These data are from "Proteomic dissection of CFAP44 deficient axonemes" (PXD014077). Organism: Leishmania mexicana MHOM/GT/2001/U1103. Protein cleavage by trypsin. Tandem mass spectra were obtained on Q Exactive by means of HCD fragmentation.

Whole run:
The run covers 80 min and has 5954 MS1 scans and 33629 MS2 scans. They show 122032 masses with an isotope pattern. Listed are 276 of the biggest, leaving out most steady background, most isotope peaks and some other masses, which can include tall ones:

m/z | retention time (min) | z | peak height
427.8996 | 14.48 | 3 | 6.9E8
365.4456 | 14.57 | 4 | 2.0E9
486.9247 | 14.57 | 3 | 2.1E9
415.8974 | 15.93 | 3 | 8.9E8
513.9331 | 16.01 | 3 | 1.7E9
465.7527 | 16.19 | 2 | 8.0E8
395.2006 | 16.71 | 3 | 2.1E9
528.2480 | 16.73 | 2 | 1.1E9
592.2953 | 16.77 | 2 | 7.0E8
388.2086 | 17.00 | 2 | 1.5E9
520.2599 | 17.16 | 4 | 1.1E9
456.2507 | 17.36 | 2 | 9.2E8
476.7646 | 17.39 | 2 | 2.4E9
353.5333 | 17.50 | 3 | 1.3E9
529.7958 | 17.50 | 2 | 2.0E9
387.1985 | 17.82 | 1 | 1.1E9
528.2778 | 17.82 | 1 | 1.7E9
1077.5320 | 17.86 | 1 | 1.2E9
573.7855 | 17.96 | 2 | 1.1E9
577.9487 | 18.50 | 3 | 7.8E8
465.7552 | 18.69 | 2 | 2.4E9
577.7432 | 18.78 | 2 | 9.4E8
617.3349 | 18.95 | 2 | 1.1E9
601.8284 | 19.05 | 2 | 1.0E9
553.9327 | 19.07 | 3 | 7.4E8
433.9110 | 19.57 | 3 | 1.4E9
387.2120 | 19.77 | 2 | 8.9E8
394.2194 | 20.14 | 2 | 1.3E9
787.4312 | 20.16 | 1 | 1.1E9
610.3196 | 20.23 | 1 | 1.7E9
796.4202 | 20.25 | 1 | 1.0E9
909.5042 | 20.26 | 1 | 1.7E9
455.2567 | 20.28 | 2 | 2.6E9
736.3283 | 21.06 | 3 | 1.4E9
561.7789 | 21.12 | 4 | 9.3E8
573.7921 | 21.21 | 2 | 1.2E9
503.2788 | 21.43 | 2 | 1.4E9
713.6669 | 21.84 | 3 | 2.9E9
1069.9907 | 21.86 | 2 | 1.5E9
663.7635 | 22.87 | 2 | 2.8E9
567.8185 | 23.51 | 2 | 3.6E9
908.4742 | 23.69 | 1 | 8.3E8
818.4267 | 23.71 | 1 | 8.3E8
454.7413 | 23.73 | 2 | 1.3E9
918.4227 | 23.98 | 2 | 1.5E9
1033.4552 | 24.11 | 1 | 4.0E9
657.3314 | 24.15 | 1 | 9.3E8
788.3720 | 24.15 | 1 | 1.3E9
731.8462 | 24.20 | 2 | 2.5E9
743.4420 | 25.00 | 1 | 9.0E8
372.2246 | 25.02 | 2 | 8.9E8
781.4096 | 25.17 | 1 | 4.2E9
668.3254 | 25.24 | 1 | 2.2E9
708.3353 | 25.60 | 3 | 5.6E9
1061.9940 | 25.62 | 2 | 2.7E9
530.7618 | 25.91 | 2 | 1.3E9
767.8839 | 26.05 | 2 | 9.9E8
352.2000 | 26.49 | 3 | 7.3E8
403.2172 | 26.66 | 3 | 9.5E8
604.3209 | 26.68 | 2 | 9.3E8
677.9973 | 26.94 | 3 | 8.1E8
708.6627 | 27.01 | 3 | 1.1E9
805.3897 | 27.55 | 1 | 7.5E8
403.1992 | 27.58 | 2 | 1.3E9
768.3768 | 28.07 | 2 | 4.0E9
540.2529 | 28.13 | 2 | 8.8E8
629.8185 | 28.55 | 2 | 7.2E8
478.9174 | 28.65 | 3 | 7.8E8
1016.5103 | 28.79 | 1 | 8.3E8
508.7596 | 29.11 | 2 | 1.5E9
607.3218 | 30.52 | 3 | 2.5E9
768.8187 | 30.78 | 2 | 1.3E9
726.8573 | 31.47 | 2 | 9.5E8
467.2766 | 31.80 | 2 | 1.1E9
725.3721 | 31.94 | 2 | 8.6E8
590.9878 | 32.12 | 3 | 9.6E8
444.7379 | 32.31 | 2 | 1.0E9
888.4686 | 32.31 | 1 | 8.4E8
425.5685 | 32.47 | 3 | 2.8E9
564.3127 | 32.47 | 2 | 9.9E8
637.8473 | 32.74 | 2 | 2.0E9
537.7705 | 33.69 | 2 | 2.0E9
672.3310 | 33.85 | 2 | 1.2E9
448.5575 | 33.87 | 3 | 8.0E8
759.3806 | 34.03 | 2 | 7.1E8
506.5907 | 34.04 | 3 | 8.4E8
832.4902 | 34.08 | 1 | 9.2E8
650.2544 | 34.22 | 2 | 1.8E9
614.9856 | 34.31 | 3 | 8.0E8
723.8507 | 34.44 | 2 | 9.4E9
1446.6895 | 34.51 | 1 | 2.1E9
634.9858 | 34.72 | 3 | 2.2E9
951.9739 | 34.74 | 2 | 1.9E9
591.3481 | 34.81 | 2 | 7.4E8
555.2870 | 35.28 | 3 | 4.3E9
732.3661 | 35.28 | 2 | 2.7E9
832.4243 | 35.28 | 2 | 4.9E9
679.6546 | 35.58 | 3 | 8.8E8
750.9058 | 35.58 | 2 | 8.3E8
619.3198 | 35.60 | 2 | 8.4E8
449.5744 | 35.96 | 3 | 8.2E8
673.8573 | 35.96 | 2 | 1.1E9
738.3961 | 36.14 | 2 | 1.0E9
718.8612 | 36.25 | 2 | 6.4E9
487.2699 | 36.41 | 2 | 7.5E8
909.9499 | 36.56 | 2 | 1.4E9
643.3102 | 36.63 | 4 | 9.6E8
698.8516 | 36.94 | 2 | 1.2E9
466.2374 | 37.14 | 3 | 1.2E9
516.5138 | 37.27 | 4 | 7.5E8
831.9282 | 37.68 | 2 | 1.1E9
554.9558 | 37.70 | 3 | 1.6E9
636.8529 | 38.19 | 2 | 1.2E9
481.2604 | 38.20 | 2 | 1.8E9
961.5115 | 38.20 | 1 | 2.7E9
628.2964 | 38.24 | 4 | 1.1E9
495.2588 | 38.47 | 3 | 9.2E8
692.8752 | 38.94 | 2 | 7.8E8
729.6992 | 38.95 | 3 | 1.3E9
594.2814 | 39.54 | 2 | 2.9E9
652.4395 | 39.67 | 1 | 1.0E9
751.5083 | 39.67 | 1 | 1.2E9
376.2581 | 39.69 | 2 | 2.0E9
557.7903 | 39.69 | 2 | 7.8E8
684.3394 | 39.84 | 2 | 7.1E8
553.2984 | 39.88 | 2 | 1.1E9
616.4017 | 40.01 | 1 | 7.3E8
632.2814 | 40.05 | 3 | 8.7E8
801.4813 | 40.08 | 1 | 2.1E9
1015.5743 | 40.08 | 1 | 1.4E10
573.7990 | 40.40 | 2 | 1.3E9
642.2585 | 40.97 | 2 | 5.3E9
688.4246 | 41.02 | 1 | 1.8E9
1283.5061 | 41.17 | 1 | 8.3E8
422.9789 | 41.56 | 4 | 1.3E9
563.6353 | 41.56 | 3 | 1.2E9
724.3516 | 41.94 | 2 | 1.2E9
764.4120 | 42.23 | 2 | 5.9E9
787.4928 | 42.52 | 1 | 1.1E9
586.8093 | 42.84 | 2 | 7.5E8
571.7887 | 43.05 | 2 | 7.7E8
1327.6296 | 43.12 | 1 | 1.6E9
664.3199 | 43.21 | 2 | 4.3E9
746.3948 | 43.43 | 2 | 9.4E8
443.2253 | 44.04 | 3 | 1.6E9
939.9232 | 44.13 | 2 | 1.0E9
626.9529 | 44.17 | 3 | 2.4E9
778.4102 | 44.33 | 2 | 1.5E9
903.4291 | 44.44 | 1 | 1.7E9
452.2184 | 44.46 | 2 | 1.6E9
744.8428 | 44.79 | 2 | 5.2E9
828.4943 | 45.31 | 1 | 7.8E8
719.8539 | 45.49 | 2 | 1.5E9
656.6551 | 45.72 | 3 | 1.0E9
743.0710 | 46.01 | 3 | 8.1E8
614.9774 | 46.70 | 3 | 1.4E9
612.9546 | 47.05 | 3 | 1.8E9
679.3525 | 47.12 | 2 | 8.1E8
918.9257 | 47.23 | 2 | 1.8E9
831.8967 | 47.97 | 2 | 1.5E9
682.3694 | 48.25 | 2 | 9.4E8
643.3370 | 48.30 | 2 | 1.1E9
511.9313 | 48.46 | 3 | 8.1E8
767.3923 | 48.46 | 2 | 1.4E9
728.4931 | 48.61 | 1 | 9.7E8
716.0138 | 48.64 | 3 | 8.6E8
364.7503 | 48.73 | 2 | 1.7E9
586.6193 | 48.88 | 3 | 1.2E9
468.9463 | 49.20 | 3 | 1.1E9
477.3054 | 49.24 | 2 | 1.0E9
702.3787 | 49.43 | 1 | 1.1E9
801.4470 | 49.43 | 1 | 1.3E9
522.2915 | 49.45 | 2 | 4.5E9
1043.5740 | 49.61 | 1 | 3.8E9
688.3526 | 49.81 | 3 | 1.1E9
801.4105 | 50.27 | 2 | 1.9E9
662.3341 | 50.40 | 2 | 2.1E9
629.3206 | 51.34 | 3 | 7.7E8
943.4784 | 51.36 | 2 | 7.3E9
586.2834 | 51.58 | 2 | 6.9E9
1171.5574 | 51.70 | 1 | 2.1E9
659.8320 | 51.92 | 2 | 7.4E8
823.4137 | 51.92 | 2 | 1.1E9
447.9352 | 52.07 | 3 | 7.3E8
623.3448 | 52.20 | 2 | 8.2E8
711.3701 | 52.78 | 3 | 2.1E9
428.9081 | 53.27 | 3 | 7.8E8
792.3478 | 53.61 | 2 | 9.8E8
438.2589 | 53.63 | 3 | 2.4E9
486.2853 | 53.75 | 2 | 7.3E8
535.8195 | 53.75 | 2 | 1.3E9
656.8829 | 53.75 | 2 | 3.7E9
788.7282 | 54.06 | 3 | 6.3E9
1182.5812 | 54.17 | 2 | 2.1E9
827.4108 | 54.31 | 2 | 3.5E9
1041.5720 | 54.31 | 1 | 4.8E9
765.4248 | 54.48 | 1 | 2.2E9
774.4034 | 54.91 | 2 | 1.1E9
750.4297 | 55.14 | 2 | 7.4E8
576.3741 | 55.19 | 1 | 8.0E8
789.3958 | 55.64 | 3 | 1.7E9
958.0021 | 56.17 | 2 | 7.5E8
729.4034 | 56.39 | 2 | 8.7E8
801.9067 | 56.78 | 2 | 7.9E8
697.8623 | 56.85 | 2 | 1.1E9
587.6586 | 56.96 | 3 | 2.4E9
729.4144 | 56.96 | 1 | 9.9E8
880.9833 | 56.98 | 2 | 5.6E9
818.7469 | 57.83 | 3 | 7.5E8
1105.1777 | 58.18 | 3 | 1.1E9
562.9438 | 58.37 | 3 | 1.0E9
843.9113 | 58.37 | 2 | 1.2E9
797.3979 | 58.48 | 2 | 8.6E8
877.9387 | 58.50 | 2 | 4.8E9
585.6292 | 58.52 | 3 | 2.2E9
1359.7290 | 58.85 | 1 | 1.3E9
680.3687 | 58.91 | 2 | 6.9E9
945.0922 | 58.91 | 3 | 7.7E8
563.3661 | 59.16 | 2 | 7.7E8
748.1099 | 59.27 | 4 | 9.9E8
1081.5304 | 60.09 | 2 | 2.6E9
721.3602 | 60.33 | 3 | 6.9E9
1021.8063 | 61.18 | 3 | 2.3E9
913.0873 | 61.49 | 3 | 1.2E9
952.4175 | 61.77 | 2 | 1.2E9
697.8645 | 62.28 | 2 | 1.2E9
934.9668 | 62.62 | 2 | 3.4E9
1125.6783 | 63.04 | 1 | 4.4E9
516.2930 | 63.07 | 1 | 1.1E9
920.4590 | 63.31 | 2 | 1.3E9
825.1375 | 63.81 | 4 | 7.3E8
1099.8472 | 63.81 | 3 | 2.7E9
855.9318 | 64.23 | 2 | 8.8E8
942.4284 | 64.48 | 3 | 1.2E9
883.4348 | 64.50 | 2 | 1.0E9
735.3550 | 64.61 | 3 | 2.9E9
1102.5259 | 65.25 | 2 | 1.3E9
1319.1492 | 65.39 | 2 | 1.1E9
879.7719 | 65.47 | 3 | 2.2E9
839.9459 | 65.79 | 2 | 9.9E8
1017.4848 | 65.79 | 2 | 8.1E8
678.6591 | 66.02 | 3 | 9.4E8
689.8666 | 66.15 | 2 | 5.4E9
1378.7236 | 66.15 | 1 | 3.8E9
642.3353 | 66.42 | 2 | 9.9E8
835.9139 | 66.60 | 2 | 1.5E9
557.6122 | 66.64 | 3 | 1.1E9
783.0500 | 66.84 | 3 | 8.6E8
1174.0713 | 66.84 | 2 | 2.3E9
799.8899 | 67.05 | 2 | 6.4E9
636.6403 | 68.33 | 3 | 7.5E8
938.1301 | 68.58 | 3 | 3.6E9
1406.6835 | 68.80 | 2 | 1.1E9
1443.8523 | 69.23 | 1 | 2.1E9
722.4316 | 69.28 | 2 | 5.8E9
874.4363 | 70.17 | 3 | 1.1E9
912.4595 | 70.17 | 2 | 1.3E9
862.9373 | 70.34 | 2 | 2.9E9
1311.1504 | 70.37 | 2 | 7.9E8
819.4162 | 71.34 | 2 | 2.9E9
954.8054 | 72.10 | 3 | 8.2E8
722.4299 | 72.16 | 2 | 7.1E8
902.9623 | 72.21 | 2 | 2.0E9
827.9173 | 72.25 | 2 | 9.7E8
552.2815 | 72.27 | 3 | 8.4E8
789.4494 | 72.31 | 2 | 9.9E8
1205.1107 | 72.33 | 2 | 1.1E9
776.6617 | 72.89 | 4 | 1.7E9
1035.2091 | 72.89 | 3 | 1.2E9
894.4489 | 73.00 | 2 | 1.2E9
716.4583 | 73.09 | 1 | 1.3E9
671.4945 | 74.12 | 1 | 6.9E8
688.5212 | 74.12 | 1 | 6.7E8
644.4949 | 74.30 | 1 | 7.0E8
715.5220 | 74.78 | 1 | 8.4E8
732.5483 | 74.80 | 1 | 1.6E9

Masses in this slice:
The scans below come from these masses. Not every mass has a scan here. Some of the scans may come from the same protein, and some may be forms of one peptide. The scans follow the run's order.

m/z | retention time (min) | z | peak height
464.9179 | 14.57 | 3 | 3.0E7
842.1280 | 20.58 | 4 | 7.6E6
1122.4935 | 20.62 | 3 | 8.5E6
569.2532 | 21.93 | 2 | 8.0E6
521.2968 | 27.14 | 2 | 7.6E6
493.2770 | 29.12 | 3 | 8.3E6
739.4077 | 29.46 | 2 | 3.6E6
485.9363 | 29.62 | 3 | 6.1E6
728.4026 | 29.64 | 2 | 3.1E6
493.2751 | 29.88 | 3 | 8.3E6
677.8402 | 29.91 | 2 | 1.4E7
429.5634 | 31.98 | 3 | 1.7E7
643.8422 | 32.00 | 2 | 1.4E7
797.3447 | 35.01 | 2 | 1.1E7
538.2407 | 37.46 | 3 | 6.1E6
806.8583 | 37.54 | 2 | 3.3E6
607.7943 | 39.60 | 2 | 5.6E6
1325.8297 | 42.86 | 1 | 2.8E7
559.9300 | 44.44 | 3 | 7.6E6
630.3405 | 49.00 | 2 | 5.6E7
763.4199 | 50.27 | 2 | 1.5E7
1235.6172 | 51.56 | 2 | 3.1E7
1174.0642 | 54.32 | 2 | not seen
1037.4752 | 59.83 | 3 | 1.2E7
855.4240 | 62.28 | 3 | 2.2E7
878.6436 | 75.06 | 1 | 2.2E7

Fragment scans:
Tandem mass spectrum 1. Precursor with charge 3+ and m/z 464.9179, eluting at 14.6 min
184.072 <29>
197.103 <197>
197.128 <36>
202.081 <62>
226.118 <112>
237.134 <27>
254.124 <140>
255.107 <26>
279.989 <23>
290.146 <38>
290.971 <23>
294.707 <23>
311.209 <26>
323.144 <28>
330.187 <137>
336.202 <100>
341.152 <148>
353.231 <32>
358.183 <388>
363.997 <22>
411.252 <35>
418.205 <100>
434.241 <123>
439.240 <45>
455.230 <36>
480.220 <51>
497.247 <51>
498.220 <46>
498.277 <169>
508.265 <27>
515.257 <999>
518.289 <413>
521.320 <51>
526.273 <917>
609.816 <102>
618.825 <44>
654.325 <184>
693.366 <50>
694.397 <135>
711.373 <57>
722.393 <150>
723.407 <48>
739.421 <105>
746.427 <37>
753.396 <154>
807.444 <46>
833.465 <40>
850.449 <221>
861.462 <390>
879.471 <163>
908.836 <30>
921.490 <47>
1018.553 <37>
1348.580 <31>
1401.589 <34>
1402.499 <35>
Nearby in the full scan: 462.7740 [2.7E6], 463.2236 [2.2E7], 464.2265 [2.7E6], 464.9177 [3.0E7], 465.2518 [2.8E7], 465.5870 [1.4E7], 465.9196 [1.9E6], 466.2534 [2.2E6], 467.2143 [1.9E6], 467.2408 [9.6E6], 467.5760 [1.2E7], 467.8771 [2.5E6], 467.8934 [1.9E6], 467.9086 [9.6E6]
Peptide call: SGGRPAPVRPQDR
Estimated confidence: 90%
From: Uncharacterized protein (LMXM_29_0900, E9B0L9)
Identified fragments:
b3-H2O: 184.07
int PV: 197.13
b3: 202.08
int PQ: 226.12
y2: 290.15
a4: 330.19
b4-NH3: 341.15
int PVR: 353.23
b4: 358.18
y3: 418.21
y7(2+): 434.24
b5: 455.23
y4-H2O: 497.25
a6: 498.28
b6-H2O: 508.27
y4: 515.26
y9(2+): 518.29
int PAPVR: 521.32
b6: 526.27
b12(2+): 609.82
y5-NH3: 654.33
int PVRPQD: 693.37
a8: 694.40
b8: 722.39
y6-NH3: 753.40
y7-NH3: 850.45
b9-NH3: 861.46
y8-NH3: 921.49
y9-NH3: 1018.55

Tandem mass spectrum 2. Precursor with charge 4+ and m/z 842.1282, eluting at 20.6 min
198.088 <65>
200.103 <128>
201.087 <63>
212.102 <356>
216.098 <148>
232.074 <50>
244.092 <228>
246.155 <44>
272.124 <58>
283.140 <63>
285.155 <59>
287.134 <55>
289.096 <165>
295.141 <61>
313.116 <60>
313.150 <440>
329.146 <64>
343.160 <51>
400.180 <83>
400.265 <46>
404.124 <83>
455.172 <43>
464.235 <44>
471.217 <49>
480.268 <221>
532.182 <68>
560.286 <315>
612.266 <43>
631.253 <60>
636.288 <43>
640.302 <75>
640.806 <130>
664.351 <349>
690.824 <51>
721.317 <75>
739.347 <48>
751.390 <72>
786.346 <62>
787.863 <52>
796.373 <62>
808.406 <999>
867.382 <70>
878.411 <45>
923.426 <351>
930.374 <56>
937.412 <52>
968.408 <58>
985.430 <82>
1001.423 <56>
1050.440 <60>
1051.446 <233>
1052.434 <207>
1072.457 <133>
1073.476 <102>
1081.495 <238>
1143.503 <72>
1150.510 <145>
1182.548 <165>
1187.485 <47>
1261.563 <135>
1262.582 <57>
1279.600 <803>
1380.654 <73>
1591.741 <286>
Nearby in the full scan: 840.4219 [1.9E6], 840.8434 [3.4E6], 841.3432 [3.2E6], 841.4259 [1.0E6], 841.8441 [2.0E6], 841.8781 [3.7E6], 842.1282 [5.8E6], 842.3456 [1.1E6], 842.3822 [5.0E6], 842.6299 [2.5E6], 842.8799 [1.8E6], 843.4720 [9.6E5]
Peptide call: SAQSSGSTHSAAAAGAEAAC[Carbamidomethyl]PNTPTGTN[Deamidated]GSPSPHAR picked at isotope +1
Estimated confidence: 90%
From: Uncharacterized protein (LMXM_29_0900, E9B0L9)
Identified fragments:
int QS-H2O: 198.09
int AQ: 200.10
int AE: 201.09
int PN: 212.10
int QS: 216.10
int AC[Carbamidomethyl]: 232.07
y2: 246.16
int AEA: 272.12
int AAAA: 285.16
b3: 287.13
int PNT-H2O: 295.14
int PNT: 313.15
int AGAE: 329.15
int AEAA: 343.16
y4: 480.27
b15(2+): 636.29
y13(2+): 640.30
y13(2+) 13C: 640.81
y6: 664.35
y14(2+): 690.82
y15-NH3(2+): 739.35
y7: 751.39
y16-NH3(2+): 787.86
y16(2+): 796.37
y8: 808.41
y17-H2O(2+): 867.38
y9: 923.43
b10: 930.37
b11: 1001.42
b12: 1072.46
y11: 1081.50
b13: 1143.50
y12: 1182.55
y27(2+): 1261.56
y13-NH3: 1262.58
y13: 1279.60
y14: 1380.65
y16: 1591.74

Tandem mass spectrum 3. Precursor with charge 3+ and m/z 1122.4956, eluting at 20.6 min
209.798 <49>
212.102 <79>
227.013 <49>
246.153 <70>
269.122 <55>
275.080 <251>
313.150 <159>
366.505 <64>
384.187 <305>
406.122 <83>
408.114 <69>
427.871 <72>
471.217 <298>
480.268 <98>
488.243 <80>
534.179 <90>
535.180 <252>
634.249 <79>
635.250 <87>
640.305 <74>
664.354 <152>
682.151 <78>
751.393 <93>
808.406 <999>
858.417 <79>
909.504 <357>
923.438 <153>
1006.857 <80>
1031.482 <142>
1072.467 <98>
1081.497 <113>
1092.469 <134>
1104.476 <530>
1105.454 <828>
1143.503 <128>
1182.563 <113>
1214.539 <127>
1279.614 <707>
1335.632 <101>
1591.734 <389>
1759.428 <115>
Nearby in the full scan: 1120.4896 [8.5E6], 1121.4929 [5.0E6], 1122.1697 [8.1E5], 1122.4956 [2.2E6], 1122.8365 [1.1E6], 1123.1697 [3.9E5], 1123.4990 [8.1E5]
Peptide call: SAQSSGSTHSAAAAGAEAAC[Carbamidomethyl]PNTPTGTN[Deamidated]GSPSPHAR picked at isotope +1
Estimated confidence: 90%
From: Uncharacterized protein (LMXM_29_0900, E9B0L9)
Identified fragments:
int PN: 212.10
y2: 246.15
b3-H2O: 269.12
int PNT: 313.15
y4: 480.27
y13(2+): 640.31
y6: 664.35
y7: 751.39
y8: 808.41
y9: 923.44
b12: 1072.47
y11: 1081.50
b13: 1143.50
y12: 1182.56
b14: 1214.54
y13: 1279.61
y16: 1591.73

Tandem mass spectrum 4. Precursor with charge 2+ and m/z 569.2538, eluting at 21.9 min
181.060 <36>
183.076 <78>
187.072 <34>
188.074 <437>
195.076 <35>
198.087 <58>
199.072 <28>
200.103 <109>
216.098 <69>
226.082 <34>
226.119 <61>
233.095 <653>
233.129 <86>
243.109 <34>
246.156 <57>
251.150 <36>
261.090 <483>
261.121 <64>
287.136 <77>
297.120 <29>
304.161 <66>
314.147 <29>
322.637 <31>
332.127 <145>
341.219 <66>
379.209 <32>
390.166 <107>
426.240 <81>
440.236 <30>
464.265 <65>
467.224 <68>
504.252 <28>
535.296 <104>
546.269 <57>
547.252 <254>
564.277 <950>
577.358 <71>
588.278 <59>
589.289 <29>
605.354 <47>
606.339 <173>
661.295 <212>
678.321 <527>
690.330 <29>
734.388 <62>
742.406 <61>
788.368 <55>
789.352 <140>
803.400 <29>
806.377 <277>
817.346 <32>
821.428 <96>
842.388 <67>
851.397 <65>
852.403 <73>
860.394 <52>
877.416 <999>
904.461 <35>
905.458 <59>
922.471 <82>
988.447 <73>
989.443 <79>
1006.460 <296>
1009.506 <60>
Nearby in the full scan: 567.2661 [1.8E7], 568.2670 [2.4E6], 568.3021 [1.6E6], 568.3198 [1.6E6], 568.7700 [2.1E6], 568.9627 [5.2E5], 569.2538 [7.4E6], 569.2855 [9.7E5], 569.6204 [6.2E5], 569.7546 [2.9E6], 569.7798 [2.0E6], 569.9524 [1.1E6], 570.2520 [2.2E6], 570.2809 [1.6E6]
Peptide call: MEAQNPYER
Estimated confidence: 99%
From: Eukaryotic translation initiation factor 3 subunit 8 (LMXM_36_6980, E9AUD5)
Identified fragments:
int AQ: 200.10
a2: 233.10
int PY-CO: 233.13
int QN: 243.11
b2: 261.09
int PY: 261.12
y2-NH3: 287.14
y2: 304.16
int AQN: 314.15
b3: 332.13
int PYE: 390.17
y3: 467.22
y4-H2O: 546.27
y4-NH3: 547.25
y4: 564.28
y5-NH3: 661.30
y5: 678.32
y6-H2O: 788.37
y6-NH3: 789.35
y6: 806.38
y7-NH3: 860.39
y7: 877.42
y8-H2O: 988.45
y8-H2O 13C: 989.44
y8: 1006.46

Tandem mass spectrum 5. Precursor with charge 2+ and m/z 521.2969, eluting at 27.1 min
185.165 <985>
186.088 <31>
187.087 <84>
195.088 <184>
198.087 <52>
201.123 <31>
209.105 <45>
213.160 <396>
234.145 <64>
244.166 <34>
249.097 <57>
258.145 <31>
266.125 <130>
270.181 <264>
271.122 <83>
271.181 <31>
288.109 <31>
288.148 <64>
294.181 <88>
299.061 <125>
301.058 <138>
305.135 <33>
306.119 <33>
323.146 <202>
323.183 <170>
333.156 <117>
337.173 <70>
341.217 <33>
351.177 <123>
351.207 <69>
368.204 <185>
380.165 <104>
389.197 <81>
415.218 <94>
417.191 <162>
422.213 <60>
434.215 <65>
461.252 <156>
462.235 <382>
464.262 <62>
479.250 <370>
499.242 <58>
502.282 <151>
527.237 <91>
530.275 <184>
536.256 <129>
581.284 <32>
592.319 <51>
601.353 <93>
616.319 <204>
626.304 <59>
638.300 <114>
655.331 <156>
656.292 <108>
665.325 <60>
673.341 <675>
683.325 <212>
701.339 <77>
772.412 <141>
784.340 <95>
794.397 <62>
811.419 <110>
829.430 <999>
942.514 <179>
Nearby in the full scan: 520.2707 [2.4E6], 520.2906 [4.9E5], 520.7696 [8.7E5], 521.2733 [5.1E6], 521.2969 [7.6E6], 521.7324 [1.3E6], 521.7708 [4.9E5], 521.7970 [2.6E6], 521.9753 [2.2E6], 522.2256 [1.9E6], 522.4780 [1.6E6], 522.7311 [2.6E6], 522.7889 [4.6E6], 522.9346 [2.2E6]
Peptide call: VLGVGHQGFK
Estimated confidence: 99%
From: Uncharacterized protein (LMXM_29_0900, E9B0L9)
Identified fragments:
a2: 185.17
int QG: 186.09
int GH: 195.09
b2: 213.16
int HQ: 266.13
b3: 270.18
y2: 294.18
int GHQ: 323.15
int QGF: 333.16
y6(2+): 337.17
int GVGH: 351.18
int GHQG: 380.17
y8(2+): 415.22
int VGHQ: 422.21
y4-H2O: 461.25
y4-NH3: 462.24
y5: 616.32
y6: 673.34
y7: 772.41
y8: 829.43
y9: 942.51

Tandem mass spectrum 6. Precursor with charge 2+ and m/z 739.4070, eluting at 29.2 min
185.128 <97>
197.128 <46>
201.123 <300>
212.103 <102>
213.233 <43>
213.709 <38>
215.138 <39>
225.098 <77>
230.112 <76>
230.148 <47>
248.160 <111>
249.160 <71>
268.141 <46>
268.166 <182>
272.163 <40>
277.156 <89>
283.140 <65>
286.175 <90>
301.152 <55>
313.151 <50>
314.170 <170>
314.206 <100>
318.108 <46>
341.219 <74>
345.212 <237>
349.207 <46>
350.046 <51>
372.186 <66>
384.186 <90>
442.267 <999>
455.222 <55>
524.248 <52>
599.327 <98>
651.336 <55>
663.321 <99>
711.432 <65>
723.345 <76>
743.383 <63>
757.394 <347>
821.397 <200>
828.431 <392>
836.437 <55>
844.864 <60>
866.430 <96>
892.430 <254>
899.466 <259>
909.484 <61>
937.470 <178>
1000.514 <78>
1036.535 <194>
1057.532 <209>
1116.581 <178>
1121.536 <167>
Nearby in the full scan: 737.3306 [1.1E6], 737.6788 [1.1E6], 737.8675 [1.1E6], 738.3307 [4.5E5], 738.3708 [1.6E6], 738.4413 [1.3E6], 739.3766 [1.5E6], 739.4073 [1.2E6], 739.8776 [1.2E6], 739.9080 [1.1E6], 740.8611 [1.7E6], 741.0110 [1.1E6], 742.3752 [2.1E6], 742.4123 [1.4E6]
Peptide call: SLLAQSHEAVPPTK
Estimated confidence: 99%
From: Uncharacterized protein (LMXM_29_0900, E9B0L9)
Identified fragments:
b2: 201.12
y2-H2O: 230.15
y2: 248.16
int AVP: 268.17
b3: 314.21
y3: 345.21
y4: 442.27
b8: 866.43
b9: 937.47
b10: 1036.54
b11-NH3: 1116.58

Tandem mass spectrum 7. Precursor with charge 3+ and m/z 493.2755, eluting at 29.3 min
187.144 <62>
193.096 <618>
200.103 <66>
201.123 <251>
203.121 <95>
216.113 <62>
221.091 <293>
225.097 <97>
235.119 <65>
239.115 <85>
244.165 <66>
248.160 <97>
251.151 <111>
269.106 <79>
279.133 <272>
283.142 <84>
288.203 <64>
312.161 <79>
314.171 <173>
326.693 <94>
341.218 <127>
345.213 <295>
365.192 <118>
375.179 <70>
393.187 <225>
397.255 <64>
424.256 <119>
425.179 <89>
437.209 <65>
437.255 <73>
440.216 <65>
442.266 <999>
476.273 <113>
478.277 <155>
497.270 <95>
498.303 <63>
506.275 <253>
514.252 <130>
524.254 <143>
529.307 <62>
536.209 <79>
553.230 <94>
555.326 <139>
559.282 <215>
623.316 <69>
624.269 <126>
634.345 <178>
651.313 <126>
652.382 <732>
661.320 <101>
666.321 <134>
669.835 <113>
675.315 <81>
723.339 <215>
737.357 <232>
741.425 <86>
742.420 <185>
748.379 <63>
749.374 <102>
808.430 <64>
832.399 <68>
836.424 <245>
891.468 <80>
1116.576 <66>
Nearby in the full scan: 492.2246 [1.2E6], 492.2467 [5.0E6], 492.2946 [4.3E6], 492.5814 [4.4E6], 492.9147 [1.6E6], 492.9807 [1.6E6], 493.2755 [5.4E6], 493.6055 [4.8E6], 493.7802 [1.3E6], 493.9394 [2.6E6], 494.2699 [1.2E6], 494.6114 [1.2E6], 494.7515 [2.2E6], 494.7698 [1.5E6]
Same neutral mass as scan 6, in a different charge state and at about the same time. Recurring here: scan 6's b2, y2, y3 and y4.
Peptide call: SLLAQSHEAVPPTK
Estimated confidence: 90%
From: Uncharacterized protein (LMXM_29_0900, E9B0L9)
Identified fragments:
b2: 201.12
y2: 248.16
y3: 345.21
y4-H2O: 424.26
y4: 442.27
b11-NH3: 1116.58

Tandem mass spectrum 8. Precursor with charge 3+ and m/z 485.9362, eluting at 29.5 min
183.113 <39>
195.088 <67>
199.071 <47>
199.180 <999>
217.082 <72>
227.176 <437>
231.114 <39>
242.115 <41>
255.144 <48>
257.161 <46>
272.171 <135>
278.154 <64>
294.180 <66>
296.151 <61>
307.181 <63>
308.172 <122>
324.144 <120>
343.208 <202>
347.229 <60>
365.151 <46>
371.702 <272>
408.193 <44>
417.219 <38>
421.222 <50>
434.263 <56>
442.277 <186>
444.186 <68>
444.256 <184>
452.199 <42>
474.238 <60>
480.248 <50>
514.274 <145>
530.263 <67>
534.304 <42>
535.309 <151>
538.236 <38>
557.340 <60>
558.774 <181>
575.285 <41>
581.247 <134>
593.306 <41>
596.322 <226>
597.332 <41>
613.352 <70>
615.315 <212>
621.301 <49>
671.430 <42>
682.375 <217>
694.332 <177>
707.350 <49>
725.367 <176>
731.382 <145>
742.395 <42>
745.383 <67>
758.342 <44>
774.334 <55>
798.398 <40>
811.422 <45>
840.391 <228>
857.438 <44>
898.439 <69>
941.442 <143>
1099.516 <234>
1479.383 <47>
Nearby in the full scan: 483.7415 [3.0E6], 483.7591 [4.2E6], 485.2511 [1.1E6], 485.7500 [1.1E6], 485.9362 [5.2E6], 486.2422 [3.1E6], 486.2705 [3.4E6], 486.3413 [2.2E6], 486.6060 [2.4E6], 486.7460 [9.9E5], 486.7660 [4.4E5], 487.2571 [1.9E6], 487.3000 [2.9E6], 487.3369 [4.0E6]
Peptide call: ILIGTTDEGGRAPR
Estimated confidence: 99%
From: Uncharacterized protein (LMXM_08_29_0990, E9ALX3)
Identified fragments:
int TD-H2O: 199.07
a2: 199.18
int TD: 217.08
b2: 227.18
y2-NH3: 255.14
y2: 272.17
y6(2+): 307.18
y3: 343.21
y7(2+): 371.70
y10(2+): 530.26
y11(2+): 558.77
y6-NH3: 596.32
y6: 613.35
y12(2+): 615.32
y7-NH3: 725.37
y7: 742.40
y8-NH3: 840.39
y9-NH3: 941.44
y11-NH3: 1099.52

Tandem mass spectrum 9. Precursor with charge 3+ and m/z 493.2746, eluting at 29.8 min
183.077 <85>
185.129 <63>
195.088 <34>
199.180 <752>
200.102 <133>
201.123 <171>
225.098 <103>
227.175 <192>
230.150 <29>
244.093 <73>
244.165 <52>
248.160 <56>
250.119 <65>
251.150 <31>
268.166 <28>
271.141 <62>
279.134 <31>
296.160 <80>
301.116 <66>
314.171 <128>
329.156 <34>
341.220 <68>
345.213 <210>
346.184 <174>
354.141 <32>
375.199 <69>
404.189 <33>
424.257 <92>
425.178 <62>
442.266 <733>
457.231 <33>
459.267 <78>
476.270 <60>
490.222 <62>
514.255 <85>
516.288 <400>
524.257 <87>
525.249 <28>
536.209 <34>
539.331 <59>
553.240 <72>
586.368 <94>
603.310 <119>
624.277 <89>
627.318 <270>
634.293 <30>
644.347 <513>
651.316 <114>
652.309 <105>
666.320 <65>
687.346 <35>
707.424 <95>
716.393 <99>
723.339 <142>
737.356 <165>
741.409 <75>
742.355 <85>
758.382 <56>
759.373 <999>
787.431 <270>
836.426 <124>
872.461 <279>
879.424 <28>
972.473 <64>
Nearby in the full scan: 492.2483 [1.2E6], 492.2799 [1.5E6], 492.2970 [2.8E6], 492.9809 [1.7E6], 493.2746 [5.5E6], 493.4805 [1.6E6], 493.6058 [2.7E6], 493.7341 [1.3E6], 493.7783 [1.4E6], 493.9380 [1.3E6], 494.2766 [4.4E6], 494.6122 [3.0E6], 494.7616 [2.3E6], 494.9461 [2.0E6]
Same neutral mass as scan 6, in a different charge state. Recurring here: scan 6's b2, y2, y3 and y4.
Peptide call: SLLAQSHEAVPPTK
Estimated confidence: 90%
From: Uncharacterized protein (LMXM_29_0900, E9B0L9)
Identified fragments:
b2: 201.12
y2-H2O: 230.15
y2: 248.16
y3: 345.21
y4-H2O: 424.26
y4: 442.27
y7: 741.41

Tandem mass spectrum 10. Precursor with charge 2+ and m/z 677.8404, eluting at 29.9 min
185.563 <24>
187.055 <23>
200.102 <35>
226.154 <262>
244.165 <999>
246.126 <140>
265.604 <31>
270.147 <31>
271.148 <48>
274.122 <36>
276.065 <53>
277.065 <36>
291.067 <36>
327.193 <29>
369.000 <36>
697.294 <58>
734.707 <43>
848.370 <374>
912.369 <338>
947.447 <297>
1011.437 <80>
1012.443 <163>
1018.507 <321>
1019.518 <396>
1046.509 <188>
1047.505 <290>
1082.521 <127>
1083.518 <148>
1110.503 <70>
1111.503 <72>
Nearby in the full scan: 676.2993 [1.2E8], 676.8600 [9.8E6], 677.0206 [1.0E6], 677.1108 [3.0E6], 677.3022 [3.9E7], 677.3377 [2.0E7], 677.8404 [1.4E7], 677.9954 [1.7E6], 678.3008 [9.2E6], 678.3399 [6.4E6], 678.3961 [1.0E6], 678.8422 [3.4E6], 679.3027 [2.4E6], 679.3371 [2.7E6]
Peptide call: none found

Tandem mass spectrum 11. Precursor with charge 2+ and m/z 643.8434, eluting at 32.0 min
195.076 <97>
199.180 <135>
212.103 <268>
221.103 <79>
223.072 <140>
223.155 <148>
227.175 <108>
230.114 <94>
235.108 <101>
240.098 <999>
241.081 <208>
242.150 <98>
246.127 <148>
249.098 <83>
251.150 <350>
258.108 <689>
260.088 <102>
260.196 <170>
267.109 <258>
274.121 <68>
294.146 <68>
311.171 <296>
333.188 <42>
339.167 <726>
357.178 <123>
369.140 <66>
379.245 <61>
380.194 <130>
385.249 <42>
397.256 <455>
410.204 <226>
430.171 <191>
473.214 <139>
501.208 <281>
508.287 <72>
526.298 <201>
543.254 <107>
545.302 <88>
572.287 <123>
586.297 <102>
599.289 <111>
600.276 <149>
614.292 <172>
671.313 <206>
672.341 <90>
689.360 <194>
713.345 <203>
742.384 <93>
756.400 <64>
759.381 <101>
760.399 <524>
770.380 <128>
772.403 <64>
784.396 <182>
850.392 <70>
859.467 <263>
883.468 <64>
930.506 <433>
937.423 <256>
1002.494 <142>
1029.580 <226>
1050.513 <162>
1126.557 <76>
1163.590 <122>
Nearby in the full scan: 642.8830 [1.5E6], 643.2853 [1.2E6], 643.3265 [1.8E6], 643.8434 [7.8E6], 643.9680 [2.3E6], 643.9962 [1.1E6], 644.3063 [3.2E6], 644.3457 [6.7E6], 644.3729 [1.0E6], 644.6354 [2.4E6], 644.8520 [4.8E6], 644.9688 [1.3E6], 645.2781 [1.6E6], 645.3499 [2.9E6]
Peptide call: EQVAVAYEHLK
Estimated confidence: 99%
From: Eukaryotic translation initiation factor 3 subunit 8 (LMXM_36_6980, E9AUD5)
Identified fragments:
int HL-CO: 223.16
a2: 230.11
int AY: 235.11
b2-H2O: 240.10
b2-NH3: 241.08
int AVA: 242.15
int EH-H2O: 249.10
int HL: 251.15
b2: 258.11
y2: 260.20
int EH: 267.11
b3-H2O: 339.17
b3: 357.18
y3-H2O: 379.25
int EHL: 380.19
y3: 397.26
b4-H2O: 410.20
int YEH: 430.17
int AYEH: 501.21
y4-H2O: 508.29
y4: 526.30
int YEHL: 543.25
y5-NH3: 672.34
y5: 689.36
y6-H2O: 742.38
y6: 760.40
y7: 859.47
y8: 930.51
y9: 1029.58
Likely interfering peptide: ASGDYC[Carbamidomethyl]IIISHNHETGR/3 at m/z 643.97, with y3 333.19, y5 599.29, y7 850.39, y8 937.42, y9 1050.51, y10 1163.59

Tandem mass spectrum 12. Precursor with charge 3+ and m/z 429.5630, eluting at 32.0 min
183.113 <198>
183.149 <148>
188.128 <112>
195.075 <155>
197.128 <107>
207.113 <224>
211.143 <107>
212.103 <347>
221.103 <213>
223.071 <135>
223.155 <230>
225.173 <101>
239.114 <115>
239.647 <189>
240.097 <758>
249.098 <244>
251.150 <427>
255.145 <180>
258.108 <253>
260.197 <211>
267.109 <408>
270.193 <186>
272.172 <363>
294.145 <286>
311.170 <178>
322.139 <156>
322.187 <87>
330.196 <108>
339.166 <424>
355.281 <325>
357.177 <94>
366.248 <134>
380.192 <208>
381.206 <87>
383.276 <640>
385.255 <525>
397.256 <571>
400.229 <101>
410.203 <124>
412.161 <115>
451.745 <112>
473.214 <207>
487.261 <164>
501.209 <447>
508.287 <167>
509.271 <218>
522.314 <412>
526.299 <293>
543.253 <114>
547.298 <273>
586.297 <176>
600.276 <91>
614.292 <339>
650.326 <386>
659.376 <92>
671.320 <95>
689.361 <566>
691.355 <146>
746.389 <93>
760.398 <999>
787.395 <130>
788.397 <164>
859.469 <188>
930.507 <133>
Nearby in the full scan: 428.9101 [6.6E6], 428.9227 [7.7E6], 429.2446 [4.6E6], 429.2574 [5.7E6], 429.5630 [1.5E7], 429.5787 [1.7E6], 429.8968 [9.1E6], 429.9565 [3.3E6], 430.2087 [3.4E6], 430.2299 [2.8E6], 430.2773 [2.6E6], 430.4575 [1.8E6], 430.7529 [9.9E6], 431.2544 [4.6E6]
Same neutral mass as scan 11, in a different charge state and at about the same time. Shared peaks include scan 11's b3, y2, y3, y4, y5, y6, y7 and y8.
Peptide call: EQVAVAYEHLK
Estimated confidence: 99%
From: Eukaryotic translation initiation factor 3 subunit 8 (LMXM_36_6980, E9AUD5)
Identified fragments:
b2-H2O: 240.10
b2: 258.11
y2: 260.20
b3-H2O: 339.17
b3: 357.18
int EHL: 380.19
y3: 397.26
b4-H2O: 410.20
int AYEH: 501.21
y4-H2O: 508.29
b5-H2O: 509.27
y4: 526.30
int YEHL: 543.25
y5: 689.36
y6: 760.40
y7: 859.47
y8: 930.51

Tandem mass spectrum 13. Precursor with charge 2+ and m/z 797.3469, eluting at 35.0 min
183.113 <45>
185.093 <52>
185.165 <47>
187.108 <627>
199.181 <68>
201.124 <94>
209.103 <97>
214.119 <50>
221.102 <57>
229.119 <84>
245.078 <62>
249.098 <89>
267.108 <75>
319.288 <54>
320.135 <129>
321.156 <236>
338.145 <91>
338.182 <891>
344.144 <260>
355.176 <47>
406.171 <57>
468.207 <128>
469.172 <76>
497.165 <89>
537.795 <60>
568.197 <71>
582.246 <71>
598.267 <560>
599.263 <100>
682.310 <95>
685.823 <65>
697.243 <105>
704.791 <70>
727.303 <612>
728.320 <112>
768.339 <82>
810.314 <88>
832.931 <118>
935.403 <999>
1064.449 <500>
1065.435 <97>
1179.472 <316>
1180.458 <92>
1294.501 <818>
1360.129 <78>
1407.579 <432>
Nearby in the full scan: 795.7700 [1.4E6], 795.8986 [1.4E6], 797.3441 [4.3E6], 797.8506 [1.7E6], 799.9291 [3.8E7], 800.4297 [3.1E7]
Peptide call: SVLDDEHAEMEYR
Estimated confidence: 99%
From: Eukaryotic translation initiation factor 3 subunit 8 (LMXM_36_6980, E9AUD5)
Identified fragments:
b2: 187.11
int LD-CO: 201.12
int HA: 209.10
int LD: 229.12
int DE: 245.08
int EH-H2O: 249.10
int EH: 267.11
int EHA-H2O: 320.14
y2-NH3: 321.16
int EHA: 338.15
y2: 338.18
int LDD: 344.14
y7(2+): 468.21
int DDEH: 497.17
y4: 598.27
y5: 727.30
y7: 935.40
y8: 1064.45
y9: 1179.47
y10: 1294.50
y11: 1407.58

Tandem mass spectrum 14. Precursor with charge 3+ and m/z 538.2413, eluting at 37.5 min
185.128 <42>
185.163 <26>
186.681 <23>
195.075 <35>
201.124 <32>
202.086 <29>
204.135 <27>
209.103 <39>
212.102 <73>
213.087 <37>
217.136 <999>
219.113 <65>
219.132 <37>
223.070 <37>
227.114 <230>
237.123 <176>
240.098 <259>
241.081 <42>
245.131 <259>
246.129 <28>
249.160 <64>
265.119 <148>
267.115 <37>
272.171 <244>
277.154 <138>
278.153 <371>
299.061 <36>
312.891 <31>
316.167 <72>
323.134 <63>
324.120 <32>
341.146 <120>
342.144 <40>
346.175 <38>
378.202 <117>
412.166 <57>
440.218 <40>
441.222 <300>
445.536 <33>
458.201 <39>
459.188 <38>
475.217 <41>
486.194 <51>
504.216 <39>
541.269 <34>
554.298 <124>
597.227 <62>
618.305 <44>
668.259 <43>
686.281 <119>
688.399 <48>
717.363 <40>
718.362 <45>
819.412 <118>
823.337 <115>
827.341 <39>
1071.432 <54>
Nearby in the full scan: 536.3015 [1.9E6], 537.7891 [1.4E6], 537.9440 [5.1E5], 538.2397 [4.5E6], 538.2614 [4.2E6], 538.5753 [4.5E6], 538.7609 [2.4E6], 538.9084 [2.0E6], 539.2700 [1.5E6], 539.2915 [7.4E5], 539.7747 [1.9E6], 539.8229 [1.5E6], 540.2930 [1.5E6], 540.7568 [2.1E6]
Peptide call: MLAPFTEHGSAEDAH
Estimated confidence: 90%
From: Calmodulin-like protein (LMXM_34_3890, E9B6R7)
Identified fragments:
y2-H2O: 209.10
a2: 217.14
y2: 227.11
b2: 245.13
b3: 316.17
y3: 342.14
int PFT: 346.18
y8(2+): 412.17
int PFTE: 475.22
y7-H2O: 668.26
y7: 686.28
y8: 823.34

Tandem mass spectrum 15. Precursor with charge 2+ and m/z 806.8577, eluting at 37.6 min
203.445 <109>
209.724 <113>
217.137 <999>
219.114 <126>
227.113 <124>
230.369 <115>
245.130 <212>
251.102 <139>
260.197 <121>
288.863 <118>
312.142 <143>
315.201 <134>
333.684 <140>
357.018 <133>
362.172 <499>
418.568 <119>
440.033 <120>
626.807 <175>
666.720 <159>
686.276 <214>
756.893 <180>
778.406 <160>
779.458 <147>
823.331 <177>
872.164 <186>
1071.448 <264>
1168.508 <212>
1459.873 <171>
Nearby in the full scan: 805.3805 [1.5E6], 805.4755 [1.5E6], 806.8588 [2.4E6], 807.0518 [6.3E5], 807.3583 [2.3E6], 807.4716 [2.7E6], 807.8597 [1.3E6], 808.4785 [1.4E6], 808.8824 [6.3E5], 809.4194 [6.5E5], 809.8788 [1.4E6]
Same neutral mass as scan 14, in a different charge state and at about the same time. Shared peaks include that scan's b2, y2, y7 and y8.
Peptide call: MLAPFTEHGSAEDAH
Estimated confidence: 90%
From: Calmodulin-like protein (LMXM_34_3890, E9B6R7)
Identified fragments:
a2: 217.14
y2: 227.11
b2: 245.13
y7: 686.28
y8: 823.33

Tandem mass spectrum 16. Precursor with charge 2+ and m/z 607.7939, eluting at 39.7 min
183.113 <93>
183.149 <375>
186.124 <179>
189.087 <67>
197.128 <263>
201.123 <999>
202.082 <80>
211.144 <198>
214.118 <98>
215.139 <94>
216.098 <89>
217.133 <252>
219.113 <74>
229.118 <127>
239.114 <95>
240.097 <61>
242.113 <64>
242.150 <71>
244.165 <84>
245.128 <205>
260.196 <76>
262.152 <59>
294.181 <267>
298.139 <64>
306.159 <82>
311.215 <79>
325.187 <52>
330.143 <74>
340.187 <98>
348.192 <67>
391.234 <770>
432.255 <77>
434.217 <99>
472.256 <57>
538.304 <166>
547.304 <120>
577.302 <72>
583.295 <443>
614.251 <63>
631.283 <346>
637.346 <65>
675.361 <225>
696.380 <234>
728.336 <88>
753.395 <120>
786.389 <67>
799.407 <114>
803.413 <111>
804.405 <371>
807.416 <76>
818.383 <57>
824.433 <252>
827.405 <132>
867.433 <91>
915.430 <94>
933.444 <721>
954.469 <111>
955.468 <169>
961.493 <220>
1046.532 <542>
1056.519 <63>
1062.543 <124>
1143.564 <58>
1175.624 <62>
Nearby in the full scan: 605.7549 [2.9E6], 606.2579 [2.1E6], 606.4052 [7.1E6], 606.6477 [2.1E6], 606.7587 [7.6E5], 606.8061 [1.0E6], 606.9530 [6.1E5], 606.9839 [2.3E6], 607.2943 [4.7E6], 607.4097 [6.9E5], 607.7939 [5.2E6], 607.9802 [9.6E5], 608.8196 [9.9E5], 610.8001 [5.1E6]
Peptide call: SATSNSQFPFK picked at isotope +1
Estimated confidence: 98%
From: Uncharacterized protein (LMXM_29_0900, E9B0L9)
Identified fragments:
b3-H2O: 242.11
y2: 294.18
y3: 391.23
y7(2+): 434.22
y4: 538.30
y6: 753.40
y7: 867.43
y8: 954.47
y8 13C: 955.47

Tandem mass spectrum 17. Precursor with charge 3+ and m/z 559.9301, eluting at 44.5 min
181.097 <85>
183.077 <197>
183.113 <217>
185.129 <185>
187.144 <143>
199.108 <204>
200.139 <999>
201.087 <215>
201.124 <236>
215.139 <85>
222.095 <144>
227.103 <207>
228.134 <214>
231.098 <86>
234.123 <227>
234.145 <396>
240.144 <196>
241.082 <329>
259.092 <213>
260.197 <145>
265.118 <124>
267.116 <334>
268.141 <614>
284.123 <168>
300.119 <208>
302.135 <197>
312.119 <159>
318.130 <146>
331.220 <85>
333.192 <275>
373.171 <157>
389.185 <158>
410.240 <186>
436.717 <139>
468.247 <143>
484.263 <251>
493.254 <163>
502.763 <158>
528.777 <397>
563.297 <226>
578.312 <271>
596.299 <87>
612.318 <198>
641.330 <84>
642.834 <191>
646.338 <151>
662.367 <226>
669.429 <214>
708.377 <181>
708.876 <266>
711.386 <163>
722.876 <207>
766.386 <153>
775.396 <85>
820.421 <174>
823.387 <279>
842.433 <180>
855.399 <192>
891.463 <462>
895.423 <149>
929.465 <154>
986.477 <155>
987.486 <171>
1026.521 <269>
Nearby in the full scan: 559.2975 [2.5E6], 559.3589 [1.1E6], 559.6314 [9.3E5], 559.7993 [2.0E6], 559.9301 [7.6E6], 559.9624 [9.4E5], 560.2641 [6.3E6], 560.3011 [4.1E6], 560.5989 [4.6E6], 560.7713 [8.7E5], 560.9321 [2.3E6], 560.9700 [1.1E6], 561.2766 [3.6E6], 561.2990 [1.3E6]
Peptide call: NFFENPSMVQATHR
Estimated confidence: 80%
Lower-ranked matches: something unlisted, probability 20%
From: Cytochrome oxidase assembly protein-like protein (LMXM_28_2680, E9B091), if the peptide is right
Identified fragments:
a2: 234.12
y4: 484.26
y5: 612.32
y6: 711.39
y7: 842.43
y8: 929.47
y9: 1026.52

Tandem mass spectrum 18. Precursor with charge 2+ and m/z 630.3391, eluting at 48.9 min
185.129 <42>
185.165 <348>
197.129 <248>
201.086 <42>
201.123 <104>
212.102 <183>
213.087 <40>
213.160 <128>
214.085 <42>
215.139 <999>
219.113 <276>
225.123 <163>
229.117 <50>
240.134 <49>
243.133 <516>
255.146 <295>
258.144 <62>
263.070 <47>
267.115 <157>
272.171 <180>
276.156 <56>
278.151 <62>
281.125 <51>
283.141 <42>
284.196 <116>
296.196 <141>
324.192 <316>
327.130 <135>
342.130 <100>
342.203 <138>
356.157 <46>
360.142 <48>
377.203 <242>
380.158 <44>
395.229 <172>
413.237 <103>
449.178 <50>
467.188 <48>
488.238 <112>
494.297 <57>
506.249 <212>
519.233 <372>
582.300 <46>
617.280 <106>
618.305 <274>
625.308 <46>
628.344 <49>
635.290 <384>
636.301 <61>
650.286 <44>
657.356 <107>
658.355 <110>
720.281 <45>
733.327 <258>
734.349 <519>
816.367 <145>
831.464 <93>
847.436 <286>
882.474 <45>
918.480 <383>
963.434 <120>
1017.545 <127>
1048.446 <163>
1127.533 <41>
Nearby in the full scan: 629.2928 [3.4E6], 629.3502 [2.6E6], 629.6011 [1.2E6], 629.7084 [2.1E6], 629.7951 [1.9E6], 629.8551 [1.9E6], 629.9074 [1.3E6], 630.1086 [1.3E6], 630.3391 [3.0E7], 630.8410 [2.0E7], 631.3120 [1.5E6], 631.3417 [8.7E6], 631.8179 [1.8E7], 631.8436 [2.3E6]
Peptide call: ELVALVEETEK
Estimated confidence: 99%
From: Eukaryotic translation initiation factor 3 subunit 8 (LMXM_36_6980, E9AUD5)
Identified fragments:
int AL: 185.13
int LV-CO: 185.17
int VE-CO: 201.12
int LV: 213.16
a2: 215.14
b2-H2O: 225.12
int VE: 229.12
b2: 243.13
y2-H2O: 258.14
y2: 276.16
int LVA: 284.20
b3-H2O: 324.19
int EET-H2O: 342.13
b3: 342.20
int EET: 360.14
y3: 377.20
b4-H2O: 395.23
b4: 413.24
y4-H2O: 488.24
y4: 506.25
y5-H2O: 617.28
y5: 635.29
y6: 734.35
y7: 847.44
y8: 918.48
y9: 1017.55

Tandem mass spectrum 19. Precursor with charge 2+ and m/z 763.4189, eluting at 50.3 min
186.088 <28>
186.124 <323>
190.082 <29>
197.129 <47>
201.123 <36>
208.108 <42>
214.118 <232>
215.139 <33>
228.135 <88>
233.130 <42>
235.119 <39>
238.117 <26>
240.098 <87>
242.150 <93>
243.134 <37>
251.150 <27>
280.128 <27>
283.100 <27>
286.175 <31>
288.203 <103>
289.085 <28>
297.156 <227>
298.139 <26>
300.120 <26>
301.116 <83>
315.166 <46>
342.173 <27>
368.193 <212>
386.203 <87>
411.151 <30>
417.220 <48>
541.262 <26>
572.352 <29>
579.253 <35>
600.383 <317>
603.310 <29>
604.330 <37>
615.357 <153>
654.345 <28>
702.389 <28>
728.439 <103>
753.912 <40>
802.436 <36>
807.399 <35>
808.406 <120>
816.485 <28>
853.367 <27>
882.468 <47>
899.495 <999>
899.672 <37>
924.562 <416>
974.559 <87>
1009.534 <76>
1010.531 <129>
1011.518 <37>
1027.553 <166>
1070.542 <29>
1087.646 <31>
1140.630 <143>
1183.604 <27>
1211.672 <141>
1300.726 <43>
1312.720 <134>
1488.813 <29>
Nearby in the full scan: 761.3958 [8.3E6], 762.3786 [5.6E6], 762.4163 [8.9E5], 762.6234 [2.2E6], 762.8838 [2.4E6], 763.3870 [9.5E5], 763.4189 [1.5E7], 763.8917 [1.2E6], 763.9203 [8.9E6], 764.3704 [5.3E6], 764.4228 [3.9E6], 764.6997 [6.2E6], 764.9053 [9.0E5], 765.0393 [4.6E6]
Peptide call: NVTALQPSDLQLAR
Estimated confidence: 98%
From: Uncharacterized protein (LMXM_29_0900, E9B0L9)
Identified fragments:
a2: 186.12
int VT: 201.12
b2: 214.12
int LQ: 242.15
int TAL: 286.18
b3-H2O: 297.16
b3-NH3: 298.14
int PSD: 300.12
b3: 315.17
b4-H2O: 368.19
b4: 386.20
int PSDLQ: 541.26
y5: 600.38
int PSDLQL: 654.35
y7: 802.44
y8-NH3: 882.47
y8: 899.50
y9-H2O: 1009.53
y9-NH3: 1010.53
y9: 1027.55
y10: 1140.63
y11: 1211.67
y12: 1312.72

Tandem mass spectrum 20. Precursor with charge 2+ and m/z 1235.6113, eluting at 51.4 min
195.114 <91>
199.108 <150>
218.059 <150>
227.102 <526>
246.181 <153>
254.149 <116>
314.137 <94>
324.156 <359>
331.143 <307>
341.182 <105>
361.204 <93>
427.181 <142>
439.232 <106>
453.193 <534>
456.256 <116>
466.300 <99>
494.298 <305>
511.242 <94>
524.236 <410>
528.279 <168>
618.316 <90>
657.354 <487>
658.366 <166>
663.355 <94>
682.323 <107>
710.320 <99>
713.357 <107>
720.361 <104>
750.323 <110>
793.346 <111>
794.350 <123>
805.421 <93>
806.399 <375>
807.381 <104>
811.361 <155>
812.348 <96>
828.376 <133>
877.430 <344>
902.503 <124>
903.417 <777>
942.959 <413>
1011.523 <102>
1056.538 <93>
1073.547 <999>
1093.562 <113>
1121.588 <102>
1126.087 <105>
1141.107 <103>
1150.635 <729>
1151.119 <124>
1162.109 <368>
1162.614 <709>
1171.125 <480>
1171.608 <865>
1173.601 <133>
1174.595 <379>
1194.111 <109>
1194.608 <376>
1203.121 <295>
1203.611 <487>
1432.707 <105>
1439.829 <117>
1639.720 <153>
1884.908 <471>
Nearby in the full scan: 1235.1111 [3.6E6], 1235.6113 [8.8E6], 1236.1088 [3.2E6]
Peptide call: LSASPEPPEEAWTPVASTQEDVK picked at isotope +2
Estimated confidence: 90%
From: Uncharacterized protein (LMXM_29_0900, E9B0L9)
Identified fragments:
y2: 246.18
b3-H2O: 254.15
b4-H2O: 341.18
y3: 361.20
y5: 618.32
y7: 806.40
y8: 877.43
y10-NH3: 1056.54
y10: 1073.55
y11: 1174.60

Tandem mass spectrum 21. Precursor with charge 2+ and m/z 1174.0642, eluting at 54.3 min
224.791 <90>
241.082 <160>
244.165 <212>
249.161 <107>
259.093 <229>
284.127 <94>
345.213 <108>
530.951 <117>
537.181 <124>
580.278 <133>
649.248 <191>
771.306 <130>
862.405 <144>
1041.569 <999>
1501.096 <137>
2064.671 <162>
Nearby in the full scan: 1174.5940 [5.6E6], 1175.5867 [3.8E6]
Peptide call: no peptide assigned

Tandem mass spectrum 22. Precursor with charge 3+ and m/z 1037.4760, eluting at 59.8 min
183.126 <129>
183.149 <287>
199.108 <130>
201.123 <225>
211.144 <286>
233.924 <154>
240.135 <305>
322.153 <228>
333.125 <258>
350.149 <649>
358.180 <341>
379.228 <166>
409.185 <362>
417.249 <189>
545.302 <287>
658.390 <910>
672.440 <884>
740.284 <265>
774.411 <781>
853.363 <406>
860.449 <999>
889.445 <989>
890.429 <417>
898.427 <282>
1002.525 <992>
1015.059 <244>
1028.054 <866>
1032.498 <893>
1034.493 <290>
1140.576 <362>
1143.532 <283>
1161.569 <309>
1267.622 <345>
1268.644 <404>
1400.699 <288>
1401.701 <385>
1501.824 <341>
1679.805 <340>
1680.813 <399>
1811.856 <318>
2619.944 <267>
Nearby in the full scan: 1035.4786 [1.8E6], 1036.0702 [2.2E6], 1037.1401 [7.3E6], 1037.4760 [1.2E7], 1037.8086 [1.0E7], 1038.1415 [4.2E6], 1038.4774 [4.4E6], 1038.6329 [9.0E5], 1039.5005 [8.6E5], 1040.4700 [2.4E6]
Peptide call: unknown

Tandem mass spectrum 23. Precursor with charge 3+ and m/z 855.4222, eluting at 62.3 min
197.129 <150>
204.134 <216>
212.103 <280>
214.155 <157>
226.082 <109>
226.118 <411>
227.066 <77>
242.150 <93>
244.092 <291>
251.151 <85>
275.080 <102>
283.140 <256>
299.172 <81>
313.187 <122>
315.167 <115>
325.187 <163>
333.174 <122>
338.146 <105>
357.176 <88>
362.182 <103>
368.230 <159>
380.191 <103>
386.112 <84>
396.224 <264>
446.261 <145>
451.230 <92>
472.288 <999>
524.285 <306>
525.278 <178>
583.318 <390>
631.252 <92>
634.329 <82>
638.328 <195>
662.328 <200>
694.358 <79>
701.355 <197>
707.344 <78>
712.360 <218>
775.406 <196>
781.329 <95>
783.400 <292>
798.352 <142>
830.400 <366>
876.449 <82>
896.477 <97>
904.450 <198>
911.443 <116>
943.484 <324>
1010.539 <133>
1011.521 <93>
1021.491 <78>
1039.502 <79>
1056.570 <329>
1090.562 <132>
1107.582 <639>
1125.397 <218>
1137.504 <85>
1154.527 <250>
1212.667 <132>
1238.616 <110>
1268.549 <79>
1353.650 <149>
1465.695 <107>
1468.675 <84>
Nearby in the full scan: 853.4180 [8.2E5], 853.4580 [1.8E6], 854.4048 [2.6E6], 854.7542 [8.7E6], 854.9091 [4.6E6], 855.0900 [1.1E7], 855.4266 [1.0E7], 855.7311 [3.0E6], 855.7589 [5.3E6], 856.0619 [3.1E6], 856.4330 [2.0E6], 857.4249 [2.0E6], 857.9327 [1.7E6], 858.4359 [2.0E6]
Peptide call: VAPQGLQNC[Carbamidomethyl]LQDMPNLAEHLEGK picked at isotope +2
Estimated confidence: 95%
From: Eukaryotic translation initiation factor 3 subunit 8 (LMXM_36_6980, E9AUD5)
Identified fragments:
y2: 204.13
int PQG: 283.14
int QGL: 299.17
y3-H2O: 315.17
int PNL: 325.19
y3: 333.17
int AEH: 338.15
int LQD: 357.18
int EHL-H2O: 362.18
a4: 368.23
int EHL: 380.19
b4: 396.22
y4: 446.26
int LAEH: 451.23
int PQGLQ: 524.29
y5: 583.32
int PQGLQN: 638.33
int PNLAEH: 662.33
y6-H2O: 694.36
y6: 712.36
y7: 783.40
y8: 896.48
y9: 1010.54
y10-NH3: 1090.56
y10: 1107.58
y11: 1238.62
y12: 1353.65

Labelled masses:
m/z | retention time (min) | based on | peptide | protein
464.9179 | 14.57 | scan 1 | SGGRPAPVRPQDR | Uncharacterized protein (E9B0L9)
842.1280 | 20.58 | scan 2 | SAQSSGSTHSAAAAGAEAAC[Carbamidomethyl]PNTPTGTN[Deamidated]GSPSPHAR picked at isotope +1 | Uncharacterized protein (E9B0L9)
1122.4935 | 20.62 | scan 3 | SAQSSGSTHSAAAAGAEAAC[Carbamidomethyl]PNTPTGTN[Deamidated]GSPSPHAR picked at isotope +1 | Uncharacterized protein (E9B0L9)
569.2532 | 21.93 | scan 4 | MEAQNPYER | Eukaryotic translation initiation factor 3 subunit 8 (E9AUD5)
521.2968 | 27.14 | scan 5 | VLGVGHQGFK | Uncharacterized protein (E9B0L9)
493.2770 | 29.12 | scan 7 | SLLAQSHEAVPPTK | Uncharacterized protein (E9B0L9)
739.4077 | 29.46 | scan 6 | SLLAQSHEAVPPTK | Uncharacterized protein (E9B0L9)
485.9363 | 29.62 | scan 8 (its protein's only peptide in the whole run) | ILIGTTDEGGRAPR | Uncharacterized protein (E9ALX3) (rests on one peptide)
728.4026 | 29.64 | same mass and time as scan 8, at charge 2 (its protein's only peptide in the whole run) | ILIGTTDEGGRAPR | Uncharacterized protein (E9ALX3) (rests on one peptide)
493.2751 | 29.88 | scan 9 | SLLAQSHEAVPPTK | Uncharacterized protein (E9B0L9)
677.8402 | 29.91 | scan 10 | unknown | -
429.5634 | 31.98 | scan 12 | EQVAVAYEHLK | Eukaryotic translation initiation factor 3 subunit 8 (E9AUD5)
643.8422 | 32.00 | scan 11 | EQVAVAYEHLK | Eukaryotic translation initiation factor 3 subunit 8 (E9AUD5)
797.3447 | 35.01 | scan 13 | SVLDDEHAEMEYR | Eukaryotic translation initiation factor 3 subunit 8 (E9AUD5)
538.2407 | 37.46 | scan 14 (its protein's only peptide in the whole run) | MLAPFTEHGSAEDAH | Calmodulin-like protein (E9B6R7) (rests on one peptide)
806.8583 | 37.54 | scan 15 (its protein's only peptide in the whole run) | MLAPFTEHGSAEDAH | Calmodulin-like protein (E9B6R7) (rests on one peptide)
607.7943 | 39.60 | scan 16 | SATSNSQFPFK picked at isotope +1 | Uncharacterized protein (E9B0L9)
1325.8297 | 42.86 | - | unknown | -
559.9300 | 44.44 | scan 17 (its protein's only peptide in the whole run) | NFFENPSMVQATHR (uncertain) | Cytochrome oxidase assembly protein-like protein (E9B091), if the peptide is right (rests on one peptide)
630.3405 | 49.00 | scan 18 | ELVALVEETEK | Eukaryotic translation initiation factor 3 subunit 8 (E9AUD5)
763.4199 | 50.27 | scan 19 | NVTALQPSDLQLAR | Uncharacterized protein (E9B0L9)
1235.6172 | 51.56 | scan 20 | LSASPEPPEEAWTPVASTQEDVK picked at isotope +2 | Uncharacterized protein (E9B0L9)
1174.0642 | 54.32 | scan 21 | unknown | -
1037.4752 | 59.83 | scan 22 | unknown | -
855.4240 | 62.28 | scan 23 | VAPQGLQNC[Carbamidomethyl]LQDMPNLAEHLEGK picked at isotope +2 | Eukaryotic translation initiation factor 3 subunit 8 (E9AUD5)
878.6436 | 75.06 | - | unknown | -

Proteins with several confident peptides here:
- Scans 1, 2, 3, 5, 6, 7, 9, 16, 19 and 20: 7 peptides of Uncharacterized protein (LMXM_29_0900, E9B0L9). These scans cover residues 120-130, 133-155, 189-201, 223-236, 274-283, 343-378 and 575-588 of its 619 residues.
- Scans 4, 11, 12, 13, 18 and 23: 5 peptides of Eukaryotic translation initiation factor 3 subunit 8 (LMXM_36_6980, E9AUD5). These scans cover residues 98-120, 136-146, 485-497, 527-535 and 561-571 of its 730 residues.